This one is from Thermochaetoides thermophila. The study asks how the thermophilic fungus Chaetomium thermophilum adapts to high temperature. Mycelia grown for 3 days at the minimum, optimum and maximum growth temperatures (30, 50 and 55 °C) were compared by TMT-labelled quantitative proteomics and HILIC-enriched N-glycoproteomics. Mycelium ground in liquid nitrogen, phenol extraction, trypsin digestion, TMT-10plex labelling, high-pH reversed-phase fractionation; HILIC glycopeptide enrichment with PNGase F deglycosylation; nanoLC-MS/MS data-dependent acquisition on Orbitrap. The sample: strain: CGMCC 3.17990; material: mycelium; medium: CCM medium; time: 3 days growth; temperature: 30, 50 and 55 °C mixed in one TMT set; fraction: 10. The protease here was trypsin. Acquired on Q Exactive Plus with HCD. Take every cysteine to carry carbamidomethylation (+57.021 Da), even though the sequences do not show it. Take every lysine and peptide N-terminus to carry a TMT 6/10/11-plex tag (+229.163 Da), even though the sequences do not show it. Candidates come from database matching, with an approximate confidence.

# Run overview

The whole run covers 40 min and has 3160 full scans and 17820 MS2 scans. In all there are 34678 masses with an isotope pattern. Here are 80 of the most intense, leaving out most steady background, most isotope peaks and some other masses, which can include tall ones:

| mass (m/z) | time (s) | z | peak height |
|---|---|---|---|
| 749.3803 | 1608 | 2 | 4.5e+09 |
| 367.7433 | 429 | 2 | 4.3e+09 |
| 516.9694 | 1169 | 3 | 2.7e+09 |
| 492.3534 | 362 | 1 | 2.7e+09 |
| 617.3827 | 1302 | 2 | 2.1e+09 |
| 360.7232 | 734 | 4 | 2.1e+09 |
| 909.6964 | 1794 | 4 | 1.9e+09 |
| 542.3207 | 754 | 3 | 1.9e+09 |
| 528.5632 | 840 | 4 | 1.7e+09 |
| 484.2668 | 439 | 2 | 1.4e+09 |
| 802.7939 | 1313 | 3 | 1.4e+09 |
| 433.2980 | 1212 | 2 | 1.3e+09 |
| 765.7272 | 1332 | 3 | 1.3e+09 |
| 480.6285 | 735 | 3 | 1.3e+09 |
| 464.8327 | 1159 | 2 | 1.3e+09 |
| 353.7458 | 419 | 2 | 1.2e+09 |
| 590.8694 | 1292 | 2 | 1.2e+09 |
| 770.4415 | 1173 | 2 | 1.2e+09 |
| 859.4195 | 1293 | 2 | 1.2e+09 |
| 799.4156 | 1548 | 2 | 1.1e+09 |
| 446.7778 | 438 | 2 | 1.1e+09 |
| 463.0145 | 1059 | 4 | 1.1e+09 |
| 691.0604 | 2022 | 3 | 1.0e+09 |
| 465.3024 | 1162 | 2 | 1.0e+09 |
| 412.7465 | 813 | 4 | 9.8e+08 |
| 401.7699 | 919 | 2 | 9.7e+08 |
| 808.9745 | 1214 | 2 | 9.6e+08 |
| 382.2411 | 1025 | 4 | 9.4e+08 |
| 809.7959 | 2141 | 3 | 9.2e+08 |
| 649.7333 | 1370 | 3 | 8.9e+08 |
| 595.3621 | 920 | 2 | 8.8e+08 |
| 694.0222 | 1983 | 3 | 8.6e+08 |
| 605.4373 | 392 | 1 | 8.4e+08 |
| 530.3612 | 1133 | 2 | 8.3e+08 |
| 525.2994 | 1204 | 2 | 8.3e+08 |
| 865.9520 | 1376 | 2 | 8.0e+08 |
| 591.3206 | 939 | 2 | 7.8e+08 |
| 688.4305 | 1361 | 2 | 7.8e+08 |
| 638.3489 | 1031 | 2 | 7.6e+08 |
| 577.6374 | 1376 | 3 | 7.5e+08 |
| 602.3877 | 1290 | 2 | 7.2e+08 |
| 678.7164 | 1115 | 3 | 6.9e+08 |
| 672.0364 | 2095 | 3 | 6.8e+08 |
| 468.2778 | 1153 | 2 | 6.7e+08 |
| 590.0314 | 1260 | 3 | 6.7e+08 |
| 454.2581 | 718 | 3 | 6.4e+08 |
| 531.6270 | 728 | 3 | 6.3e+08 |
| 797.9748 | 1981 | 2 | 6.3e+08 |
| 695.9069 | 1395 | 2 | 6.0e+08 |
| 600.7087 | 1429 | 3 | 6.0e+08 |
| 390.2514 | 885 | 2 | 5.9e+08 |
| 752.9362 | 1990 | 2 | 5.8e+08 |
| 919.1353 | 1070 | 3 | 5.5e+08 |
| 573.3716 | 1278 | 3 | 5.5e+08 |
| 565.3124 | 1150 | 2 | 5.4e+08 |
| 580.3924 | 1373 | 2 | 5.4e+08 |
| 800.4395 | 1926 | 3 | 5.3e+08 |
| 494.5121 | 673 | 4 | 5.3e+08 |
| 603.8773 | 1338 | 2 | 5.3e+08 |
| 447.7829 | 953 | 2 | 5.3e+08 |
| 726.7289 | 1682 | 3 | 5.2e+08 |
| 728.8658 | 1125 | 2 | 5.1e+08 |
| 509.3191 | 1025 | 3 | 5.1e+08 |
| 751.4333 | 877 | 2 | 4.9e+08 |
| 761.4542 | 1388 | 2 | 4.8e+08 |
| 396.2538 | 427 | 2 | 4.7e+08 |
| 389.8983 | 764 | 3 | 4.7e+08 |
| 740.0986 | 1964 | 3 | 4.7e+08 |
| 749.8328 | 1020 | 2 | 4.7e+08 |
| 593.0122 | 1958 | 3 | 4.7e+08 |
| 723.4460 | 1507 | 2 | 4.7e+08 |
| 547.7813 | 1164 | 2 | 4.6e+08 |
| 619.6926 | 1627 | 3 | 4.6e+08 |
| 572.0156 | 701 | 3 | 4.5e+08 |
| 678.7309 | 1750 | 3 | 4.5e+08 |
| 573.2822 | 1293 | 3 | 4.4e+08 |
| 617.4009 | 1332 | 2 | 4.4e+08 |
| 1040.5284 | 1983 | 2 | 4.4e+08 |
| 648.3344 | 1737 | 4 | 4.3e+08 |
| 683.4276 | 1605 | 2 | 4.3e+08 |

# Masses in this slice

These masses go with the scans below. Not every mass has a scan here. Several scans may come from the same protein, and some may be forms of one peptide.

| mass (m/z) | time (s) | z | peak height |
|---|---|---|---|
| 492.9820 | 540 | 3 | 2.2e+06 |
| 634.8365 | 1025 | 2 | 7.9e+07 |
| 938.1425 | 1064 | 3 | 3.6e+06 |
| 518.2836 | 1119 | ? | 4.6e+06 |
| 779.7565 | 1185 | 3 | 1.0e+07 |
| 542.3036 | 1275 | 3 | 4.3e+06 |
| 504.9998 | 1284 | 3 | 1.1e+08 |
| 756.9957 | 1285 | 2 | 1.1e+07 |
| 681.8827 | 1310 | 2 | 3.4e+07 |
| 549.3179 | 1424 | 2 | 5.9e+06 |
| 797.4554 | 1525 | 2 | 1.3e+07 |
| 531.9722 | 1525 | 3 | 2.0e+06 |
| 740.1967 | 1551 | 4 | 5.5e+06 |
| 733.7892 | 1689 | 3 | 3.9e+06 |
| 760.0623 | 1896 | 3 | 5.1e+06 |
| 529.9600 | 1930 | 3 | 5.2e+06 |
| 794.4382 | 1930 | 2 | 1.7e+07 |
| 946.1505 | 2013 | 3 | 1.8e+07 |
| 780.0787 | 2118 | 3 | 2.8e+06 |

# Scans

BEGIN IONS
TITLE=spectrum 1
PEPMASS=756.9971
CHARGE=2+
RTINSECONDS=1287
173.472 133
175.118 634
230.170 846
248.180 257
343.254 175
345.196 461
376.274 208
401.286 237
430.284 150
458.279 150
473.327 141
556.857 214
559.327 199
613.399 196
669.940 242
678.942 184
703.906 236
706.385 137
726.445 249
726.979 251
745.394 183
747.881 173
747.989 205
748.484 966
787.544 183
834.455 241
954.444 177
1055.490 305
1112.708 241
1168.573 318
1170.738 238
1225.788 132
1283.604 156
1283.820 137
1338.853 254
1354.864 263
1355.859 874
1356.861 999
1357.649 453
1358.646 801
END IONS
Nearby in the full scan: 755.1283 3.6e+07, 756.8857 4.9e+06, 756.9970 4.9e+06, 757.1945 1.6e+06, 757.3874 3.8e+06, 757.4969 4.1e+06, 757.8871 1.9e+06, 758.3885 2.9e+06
Assigned peaks: prec-NH3^2 748.484, tag ion 230.170, y1 175.118, y6 726.445, b8^2 669.940, b6 1112.708, y8 1170.738, y3 401.286, b6^2 556.857, prec-H2O^2 747.989, b7^2 613.399, b3 787.544, b1 343.254, b2 430.284, b7 1225.788
Assignment: LSKPVELLR (high)
Protein: Cholesterol oxidase (CTHT_0027980, G0S7F7, Chaetomium thermophilum)
Probable co-eluting peptide: DITFQCSLGSR (2+, m/z 756.89): b2 458.279, b3 559.327, b5 834.455, y8 954.444, y9 1055.490, y10 1168.573

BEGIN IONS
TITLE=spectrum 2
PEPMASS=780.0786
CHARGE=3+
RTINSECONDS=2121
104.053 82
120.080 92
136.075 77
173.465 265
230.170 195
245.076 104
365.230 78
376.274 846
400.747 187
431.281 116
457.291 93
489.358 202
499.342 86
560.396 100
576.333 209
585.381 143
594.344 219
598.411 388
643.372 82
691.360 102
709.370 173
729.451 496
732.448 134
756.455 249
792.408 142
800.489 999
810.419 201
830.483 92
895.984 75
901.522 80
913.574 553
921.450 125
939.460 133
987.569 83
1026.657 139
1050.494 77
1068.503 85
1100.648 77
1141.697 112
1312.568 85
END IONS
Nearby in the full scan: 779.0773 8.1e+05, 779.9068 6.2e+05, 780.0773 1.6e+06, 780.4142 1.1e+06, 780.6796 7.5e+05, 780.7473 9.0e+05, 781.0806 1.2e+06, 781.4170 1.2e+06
Assigned peaks: b6 800.489, y1 376.274, b7 913.574, b5 729.451, b4 598.411, y2 594.344, y2-H2O 576.333, y4 810.419, tag ion 230.170, y3 709.370, y4-H2O 792.408, b8 1026.657, y5 939.460, y5-H2O 921.450, int DE 245.076, y3-H2O 691.360, b3 499.342, y6 1068.503, y8 1312.568, imm M 104.053, y6-H2O 1050.494
Assignment: VLGVMALLDEEETDW(diox)K (fairly high)
Protein: Inorganic pyrophosphatase (CTHT_0054290, G0SBP3, Chaetomium thermophilum)

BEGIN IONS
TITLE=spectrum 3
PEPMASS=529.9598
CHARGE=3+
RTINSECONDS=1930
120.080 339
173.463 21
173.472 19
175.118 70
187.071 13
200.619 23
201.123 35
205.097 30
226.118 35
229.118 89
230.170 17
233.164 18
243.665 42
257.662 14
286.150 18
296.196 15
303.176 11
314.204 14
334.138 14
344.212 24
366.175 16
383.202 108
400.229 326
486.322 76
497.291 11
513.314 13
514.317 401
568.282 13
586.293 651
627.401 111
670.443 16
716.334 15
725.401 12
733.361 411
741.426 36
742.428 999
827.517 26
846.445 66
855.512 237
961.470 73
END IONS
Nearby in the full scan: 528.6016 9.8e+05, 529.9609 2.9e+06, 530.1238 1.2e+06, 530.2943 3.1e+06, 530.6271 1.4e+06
Assigned peaks: b5 742.428, y5 586.293, y6 733.361, b3 514.317, imm F 120.080, y3 400.229, b6 855.512, b4 627.401, y3-NH3 383.202, int LD 229.118, a3 486.322, y8 961.470, y1 175.118, y7 846.445, int LD-CO 201.123, int PQ 226.118, int FG 205.097, a6 827.517, b1 344.212, y3^2 200.619, y2-NH3 286.150, tag ion 230.170, y6-NH3 716.334, int FGE 334.138, y5-H2O 568.282, int GE 187.071, b5-NH3 725.401, y2 303.176, b3-NH3 497.291
Assignment: NGILDLFGEPQR (high)
Protein: Cholesterol oxidase (CTHT_0027980, G0S7F7, Chaetomium thermophilum)

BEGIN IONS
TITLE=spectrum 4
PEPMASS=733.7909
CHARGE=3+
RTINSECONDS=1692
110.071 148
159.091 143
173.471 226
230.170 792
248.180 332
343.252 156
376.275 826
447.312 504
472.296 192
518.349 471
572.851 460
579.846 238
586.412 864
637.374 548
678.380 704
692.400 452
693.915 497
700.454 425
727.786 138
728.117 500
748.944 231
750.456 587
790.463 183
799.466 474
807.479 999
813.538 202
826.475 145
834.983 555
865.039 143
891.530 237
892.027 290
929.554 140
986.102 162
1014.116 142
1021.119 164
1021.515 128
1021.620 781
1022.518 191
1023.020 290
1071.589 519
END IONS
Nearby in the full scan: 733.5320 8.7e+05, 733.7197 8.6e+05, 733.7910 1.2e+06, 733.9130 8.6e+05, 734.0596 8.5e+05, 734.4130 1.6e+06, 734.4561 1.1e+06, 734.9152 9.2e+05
Assigned peaks: b10^2 807.479, y3 586.412, y1 376.275, tag ion 230.170, b9^2 750.456, b7^2 637.374, prec-NH3^3 728.117, b8^2 693.915, b6^2 572.851, y4 700.454, y5 813.538, b2 472.296, b1 343.252, prec-H2O^3 727.786
Assignment: LEISKDELLNPIK (high)
Protein: Inorganic pyrophosphatase (CTHT_0054290, G0SBP3, Chaetomium thermophilum)

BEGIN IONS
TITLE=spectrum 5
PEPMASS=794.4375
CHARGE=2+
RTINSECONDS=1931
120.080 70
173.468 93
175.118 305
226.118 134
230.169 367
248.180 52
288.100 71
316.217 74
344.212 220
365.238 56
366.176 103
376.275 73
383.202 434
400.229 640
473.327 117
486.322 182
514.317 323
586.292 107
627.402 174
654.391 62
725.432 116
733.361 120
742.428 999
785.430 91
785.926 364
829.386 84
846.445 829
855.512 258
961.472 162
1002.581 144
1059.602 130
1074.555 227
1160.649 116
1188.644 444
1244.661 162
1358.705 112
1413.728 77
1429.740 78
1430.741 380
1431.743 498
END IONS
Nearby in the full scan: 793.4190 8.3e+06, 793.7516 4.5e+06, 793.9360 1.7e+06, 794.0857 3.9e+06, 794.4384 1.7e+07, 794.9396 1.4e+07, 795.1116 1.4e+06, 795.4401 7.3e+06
Same neutral mass as scan 3, in a different charge state and at about the same time. Shared peaks include scan 3's b5, b6, y1, y3, y5, y6, y7 and y8.
Assigned peaks: b5 742.428, y7 846.445, y3 400.229, b9 1188.644, y3-NH3 383.202, tag ion 230.169, prec-NH3^2 785.926, b3 514.317, y1 175.118, b6 855.512, y9 1074.555, b1 344.212, a3 486.322, b4 627.402, y8 961.472, y11 1244.661, b7 1002.581, int PQ 226.118, b8 1059.602, y6 733.361, a9 1160.649, y5 586.292, prec-H2O^2 785.430, a1 316.217, imm F 120.080
Assignment: NGILDLFGEPQR (high)
Protein: Cholesterol oxidase (CTHT_0027980, G0S7F7, Chaetomium thermophilum)

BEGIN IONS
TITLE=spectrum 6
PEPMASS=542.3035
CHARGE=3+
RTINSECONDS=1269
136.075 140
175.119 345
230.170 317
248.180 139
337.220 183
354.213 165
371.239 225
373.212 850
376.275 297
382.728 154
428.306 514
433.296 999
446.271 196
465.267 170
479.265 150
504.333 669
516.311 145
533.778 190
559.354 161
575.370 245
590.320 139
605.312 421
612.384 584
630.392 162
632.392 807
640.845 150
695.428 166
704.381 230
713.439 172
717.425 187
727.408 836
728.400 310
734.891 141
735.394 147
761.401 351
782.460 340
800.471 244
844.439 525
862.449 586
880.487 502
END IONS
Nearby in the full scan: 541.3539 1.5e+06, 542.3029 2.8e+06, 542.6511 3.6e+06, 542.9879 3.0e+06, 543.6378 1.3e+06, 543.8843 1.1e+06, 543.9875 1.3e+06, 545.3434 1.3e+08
Assigned peaks: b4^2 373.212, b4-H2O 727.408, b3-H2O 612.384, y8 880.487, y1 175.119, tag ion 230.170, y4 446.271, b7^2 533.778, y7 717.425, b3 630.392, y5 559.354, b9^2 640.845, b2-NH3 516.311, imm Y 136.075, b8^2 590.320
Assignment: RFPDYSAITAVR (high)
Protein: Sulfite reductase [NADPH] subunit beta (CTHT_0039450, G0S4A2, Chaetomium thermophilum)

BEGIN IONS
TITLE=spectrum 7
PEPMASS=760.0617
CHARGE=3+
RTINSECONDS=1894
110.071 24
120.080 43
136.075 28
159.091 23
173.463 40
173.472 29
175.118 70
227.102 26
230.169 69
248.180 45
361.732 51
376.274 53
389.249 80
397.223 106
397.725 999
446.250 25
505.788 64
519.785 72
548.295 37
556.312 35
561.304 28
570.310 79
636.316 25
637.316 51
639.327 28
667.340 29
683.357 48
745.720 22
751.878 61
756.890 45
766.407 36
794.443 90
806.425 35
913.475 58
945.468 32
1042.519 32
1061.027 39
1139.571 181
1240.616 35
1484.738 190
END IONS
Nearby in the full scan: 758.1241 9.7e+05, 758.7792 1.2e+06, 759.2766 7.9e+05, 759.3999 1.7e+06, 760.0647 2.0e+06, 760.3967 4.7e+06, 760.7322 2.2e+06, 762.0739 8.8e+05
Assigned peaks: tag ion 230.169, y1 376.274, imm F 120.080, imm Y 136.075
Assignment: IFLSVQAYNM(ox)EDM(ox)VK (very low); alternatively RSLFEYTGGM(ox)YPELITR (very low)
More than one peptide fits the precursor and some of the fragments.
Protein: Cholesterol oxidase (CTHT_0027980, G0S7F7, Chaetomium thermophilum), if the peptide is right

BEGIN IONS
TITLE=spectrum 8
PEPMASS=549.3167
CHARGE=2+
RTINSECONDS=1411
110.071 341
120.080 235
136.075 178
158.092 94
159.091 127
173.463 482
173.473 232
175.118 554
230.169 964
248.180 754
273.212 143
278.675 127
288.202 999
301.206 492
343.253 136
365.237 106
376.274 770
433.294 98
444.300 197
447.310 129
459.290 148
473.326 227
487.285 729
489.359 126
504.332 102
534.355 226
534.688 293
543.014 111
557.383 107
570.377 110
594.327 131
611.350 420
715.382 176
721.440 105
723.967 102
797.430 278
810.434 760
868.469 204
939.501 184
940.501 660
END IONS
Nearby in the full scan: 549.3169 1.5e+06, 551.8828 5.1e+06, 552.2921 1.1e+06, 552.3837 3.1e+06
Assigned peaks: y2 288.202, tag ion 230.169, b5 810.434, b2 487.285, y1 175.118, b1 301.206, y5 611.350, y6 797.430, a2 459.290, a1 273.212, y5-NH3 594.327, imm W 159.091, y1-NH3 158.092
Assignment: AWPPEIR (fairly high)
Protein: Cholesterol oxidase (CTHT_0027980, G0S7F7, Chaetomium thermophilum)

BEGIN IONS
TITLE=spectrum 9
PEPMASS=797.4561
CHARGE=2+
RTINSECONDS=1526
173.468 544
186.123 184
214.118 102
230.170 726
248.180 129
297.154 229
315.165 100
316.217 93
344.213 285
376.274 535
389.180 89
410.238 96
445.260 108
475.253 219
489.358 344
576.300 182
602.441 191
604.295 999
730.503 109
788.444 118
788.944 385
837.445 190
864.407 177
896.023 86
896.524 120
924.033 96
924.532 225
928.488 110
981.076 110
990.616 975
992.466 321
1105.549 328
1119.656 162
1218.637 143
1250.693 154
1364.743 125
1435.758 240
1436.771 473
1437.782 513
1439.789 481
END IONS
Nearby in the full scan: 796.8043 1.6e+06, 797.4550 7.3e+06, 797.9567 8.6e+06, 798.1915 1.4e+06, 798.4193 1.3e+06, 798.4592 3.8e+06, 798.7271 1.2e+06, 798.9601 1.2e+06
Assigned peaks: b3 604.295, y6 990.616, tag ion 230.170, y1 376.274, prec-NH3^2 788.944, y2 489.358, b7 1105.549, b6 992.466, b1 344.213, b2 475.253, y3 602.441, a3 576.300, b5 864.407, y7 1119.656, y8 1250.693, b8 1218.637, prec-H2O^2 788.444, y4 730.503, a1 316.217, int PYQ 389.180
Assignment: NMEPYQILK (high)
Protein: Large ribosomal subunit protein mL43 (CTHT_0025660, G0S614, Chaetomium thermophilum)

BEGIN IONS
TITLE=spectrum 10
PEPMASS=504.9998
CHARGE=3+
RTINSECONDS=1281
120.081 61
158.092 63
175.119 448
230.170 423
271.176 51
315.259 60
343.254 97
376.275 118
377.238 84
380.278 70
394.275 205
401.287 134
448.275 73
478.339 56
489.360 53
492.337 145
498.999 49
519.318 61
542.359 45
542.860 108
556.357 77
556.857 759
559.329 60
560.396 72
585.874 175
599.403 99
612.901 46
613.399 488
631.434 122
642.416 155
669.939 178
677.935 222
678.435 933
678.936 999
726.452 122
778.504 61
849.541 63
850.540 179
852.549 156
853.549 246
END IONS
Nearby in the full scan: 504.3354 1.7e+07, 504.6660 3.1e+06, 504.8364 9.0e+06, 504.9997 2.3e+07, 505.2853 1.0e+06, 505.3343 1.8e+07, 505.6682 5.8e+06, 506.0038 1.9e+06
Same neutral mass as scan 1, in a different charge state and at about the same time. Recurring here: that scan's b1, b6^2, b7^2, b8^2, y1, y3 and y6.
Assigned peaks: b6^2 556.857, b7^2 613.399, y1 175.119, tag ion 230.170, b3^2 394.275, b8^2 669.939, y8^2 585.874, b5^2 492.337, y3 401.287, y6 726.452, b1 343.254, y1-NH3 158.092, a1 315.259, y2-NH3 271.176, prec-H2O^3 498.999, y7^2 542.359
Assignment: LSKPVELLR (high)
Protein: Cholesterol oxidase (CTHT_0027980, G0S7F7, Chaetomium thermophilum)

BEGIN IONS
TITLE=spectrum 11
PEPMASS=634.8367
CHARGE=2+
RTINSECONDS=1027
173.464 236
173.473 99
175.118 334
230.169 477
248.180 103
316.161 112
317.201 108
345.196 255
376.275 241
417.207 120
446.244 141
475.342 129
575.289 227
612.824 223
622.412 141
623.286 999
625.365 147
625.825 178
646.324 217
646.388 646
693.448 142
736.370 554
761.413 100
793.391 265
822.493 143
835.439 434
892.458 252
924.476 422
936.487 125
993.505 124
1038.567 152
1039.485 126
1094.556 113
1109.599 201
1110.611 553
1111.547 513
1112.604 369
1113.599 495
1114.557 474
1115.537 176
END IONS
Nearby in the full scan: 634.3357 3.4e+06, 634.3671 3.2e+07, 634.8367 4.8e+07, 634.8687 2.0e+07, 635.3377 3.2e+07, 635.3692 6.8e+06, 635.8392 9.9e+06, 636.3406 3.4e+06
Assigned peaks: b3 623.286, y6 646.388, b4 736.370, tag ion 230.169, b5 835.439, y8 924.476, y1 175.118, b1 345.196, prec-H2O^2 625.825, b6 936.487, b7 993.505, y4-NH3 417.207, b8 1094.556, y3-NH3 316.161, a1 317.201, y7 761.413
Assignment: DYDIVTGTR (high)
Protein: Dolichol-phosphate mannosyltransferase subunit 1 (CTHT_0030470, G0S3S5, Chaetomium thermophilum)

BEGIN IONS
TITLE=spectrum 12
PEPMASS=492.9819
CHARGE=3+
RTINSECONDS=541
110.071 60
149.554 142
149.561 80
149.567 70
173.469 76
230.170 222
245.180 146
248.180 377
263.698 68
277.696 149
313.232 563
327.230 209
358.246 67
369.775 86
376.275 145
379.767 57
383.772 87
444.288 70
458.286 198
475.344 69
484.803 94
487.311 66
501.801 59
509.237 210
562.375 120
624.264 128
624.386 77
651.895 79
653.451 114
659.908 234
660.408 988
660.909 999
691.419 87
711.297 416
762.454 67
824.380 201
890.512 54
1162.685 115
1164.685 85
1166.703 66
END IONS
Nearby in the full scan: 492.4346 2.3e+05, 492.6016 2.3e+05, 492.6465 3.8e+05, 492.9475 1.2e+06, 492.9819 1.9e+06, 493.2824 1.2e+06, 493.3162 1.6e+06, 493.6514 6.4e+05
Assigned peaks: tag ion 230.170, b4^2 458.286, y1 376.275, y3 562.375, y4 691.419, y2 475.344, b2^2 358.246, y5 762.454, prec-NH3^3 487.311, b5^2 501.801, y6 890.512
Assignment: KQAESVK (fairly high)
Protein: Cholesterol oxidase (CTHT_0027980, G0S7F7, Chaetomium thermophilum)

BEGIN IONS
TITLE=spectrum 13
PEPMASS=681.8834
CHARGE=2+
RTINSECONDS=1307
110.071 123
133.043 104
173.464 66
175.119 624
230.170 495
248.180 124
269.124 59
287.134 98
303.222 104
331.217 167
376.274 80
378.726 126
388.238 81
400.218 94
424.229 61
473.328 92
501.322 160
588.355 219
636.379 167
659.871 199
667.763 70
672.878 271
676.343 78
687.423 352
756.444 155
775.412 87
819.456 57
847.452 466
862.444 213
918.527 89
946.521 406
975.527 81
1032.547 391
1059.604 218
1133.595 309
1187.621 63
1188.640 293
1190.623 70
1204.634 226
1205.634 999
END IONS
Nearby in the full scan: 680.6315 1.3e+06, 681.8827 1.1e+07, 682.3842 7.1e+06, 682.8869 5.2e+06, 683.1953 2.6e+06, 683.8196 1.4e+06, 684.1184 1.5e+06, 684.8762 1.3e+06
Assigned peaks: y1 175.119, tag ion 230.170, b6 847.452, b7 946.521, y9 1032.547, b5 687.423, b9 1188.640, prec-H2O^2 672.878, b4 588.355, b8 1059.604, y7 862.444, b1 331.217, b3 501.322, imm C(cam) 133.043, a1 303.222, y2-NH3 287.134, y3-NH3 400.218, a3 473.328, a7 918.527, y6 775.412, y8 975.527, b2 388.238, y5 676.343, a6 819.456
Assignment: TGLSVCVLER (high)
Protein: Cholesterol oxidase (CTHT_0027980, G0S7F7, Chaetomium thermophilum)

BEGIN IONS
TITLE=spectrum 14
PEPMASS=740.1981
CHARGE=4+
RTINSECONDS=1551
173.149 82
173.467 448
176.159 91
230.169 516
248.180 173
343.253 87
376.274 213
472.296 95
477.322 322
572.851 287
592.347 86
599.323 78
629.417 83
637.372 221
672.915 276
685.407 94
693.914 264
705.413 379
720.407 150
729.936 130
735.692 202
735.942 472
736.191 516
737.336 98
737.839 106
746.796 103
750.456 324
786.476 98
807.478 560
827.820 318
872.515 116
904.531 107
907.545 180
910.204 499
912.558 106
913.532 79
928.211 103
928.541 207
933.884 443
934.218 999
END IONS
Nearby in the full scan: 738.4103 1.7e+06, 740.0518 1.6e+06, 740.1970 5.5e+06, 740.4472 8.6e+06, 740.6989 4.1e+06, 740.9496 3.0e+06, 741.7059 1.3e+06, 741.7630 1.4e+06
Assigned peaks: -
Assignment: unassigned

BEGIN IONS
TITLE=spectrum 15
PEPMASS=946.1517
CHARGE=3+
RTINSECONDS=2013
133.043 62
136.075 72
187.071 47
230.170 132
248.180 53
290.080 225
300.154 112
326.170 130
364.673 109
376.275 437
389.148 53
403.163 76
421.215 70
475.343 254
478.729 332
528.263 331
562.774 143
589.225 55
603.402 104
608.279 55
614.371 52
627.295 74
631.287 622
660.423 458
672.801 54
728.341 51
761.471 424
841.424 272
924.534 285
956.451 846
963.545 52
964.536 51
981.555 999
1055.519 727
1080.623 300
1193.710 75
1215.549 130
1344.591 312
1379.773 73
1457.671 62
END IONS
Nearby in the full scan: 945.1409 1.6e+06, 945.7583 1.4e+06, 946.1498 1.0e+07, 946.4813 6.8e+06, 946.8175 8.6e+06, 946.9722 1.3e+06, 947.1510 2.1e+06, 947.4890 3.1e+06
Assigned peaks: y7 981.555, b7 956.451, b8 1055.519, b4 631.287, y4 660.423, y1 376.275, y5 761.471, b10 1344.591, y8 1080.623, y6 924.534, b6 841.424, y2 475.343, int CE 290.080, tag ion 230.170, b9 1215.549, int DPL 326.170, int EIG 300.154, y3 603.402, int CEI 403.163, y9 1193.710, y11 1379.773, imm Y 136.075, imm C(cam) 133.043, b11 1457.671, int VCE 389.148, y7-H2O 963.545, b5 728.341, y7-NH3 964.536, int GE 187.071
Assignment: GDNDPLDVCEIGELVGYTGQVK (high)
Protein: Inorganic pyrophosphatase (CTHT_0054290, G0SBP3, Chaetomium thermophilum)

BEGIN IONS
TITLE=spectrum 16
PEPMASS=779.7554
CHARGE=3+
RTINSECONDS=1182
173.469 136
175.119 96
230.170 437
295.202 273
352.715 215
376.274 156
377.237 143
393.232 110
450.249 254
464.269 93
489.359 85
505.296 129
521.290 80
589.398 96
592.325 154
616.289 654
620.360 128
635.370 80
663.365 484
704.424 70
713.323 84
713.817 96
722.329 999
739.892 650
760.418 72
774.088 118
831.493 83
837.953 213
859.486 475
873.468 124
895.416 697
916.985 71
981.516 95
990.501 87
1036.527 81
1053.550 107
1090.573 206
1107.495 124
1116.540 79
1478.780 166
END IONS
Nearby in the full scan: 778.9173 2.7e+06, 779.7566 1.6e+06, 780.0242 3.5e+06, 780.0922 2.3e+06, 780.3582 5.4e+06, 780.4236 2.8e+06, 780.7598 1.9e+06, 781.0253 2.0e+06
Assigned peaks: y12^2 739.892, b4 663.365, b6 859.486, tag ion 230.170, y3^2 295.202, y4^2 352.715, y14^2 837.953, y12 1478.780, y1 376.274, b3 592.325, b1 377.237, b2 505.296, y15^2 873.468, prec-NH3^3 774.088, y7 1053.550, y3 589.398, a6 831.493, y7-NH3 1036.527, a4 635.370, b5 760.418, y16^2 916.985, y4 704.424
Assignment: FQSAPVPGTGIYADDGRK (high)
Protein: Sulfite reductase [NADPH] subunit beta (CTHT_0039450, G0S4A2, Chaetomium thermophilum)

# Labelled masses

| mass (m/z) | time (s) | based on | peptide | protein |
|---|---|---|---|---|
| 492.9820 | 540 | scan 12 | KQAESVK | Cholesterol oxidase (G0S7F7) |
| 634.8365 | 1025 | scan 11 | DYDIVTGTR | Dolichol-phosphate mannosyltransferase subunit 1 (G0S3S5) |
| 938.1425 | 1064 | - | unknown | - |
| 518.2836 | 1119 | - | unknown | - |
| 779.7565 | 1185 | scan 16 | FQSAPVPGTGIYADDGRK | Sulfite reductase [NADPH] subunit beta (G0S4A2) |
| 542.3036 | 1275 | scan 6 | RFPDYSAITAVR | Sulfite reductase [NADPH] subunit beta (G0S4A2) |
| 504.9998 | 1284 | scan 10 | LSKPVELLR | Cholesterol oxidase (G0S7F7) |
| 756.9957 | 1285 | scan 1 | LSKPVELLR | Cholesterol oxidase (G0S7F7) |
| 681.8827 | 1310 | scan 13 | TGLSVCVLER | Cholesterol oxidase (G0S7F7) |
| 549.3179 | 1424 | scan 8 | AWPPEIR | Cholesterol oxidase (G0S7F7) |
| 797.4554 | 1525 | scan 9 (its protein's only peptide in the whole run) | NMEPYQILK | Large ribosomal subunit protein mL43 (G0S614) (rests on one peptide) |
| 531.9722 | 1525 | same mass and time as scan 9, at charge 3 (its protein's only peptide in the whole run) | NMEPYQILK | Large ribosomal subunit protein mL43 (G0S614) (rests on one peptide) |
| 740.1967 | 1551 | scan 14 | unknown | - |
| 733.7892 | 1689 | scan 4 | LEISKDELLNPIK | Inorganic pyrophosphatase (G0SBP3) |
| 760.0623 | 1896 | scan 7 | IFLSVQAYNM(ox)EDM(ox)VK (only a guess) | Cholesterol oxidase (G0S7F7), if the peptide is right |
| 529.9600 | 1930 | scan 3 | NGILDLFGEPQR | Cholesterol oxidase (G0S7F7) |
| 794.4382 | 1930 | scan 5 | NGILDLFGEPQR | Cholesterol oxidase (G0S7F7) |
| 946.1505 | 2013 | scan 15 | GDNDPLDVCEIGELVGYTGQVK | Inorganic pyrophosphatase (G0SBP3) |
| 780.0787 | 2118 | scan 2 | VLGVMALLDEEETDW(diox)K | Inorganic pyrophosphatase (G0SBP3) |

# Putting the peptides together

- Scans 1, 3, 5, 8, 10, 12 and 13: 5 peptides of Cholesterol oxidase (CTHT_0027980, G0S7F7, Chaetomium thermophilum). These scans cover residues 109-117, 141-150, 234-240, 277-283 and 692-703 of its 1364 residues. Scan 7 may belong here too.
- Scans 2, 4 and 15: 3 peptides of Inorganic pyrophosphatase (CTHT_0054290, G0SBP3, Chaetomium thermophilum). These scans cover residues 156-168, 213-234 and 238-253 of its 386 residues.
- Scans 6 and 16: 2 peptides of Sulfite reductase [NADPH] subunit beta (CTHT_0039450, G0S4A2, Chaetomium thermophilum). These scans cover residues 122-133 and 201-218 of its 1532 residues.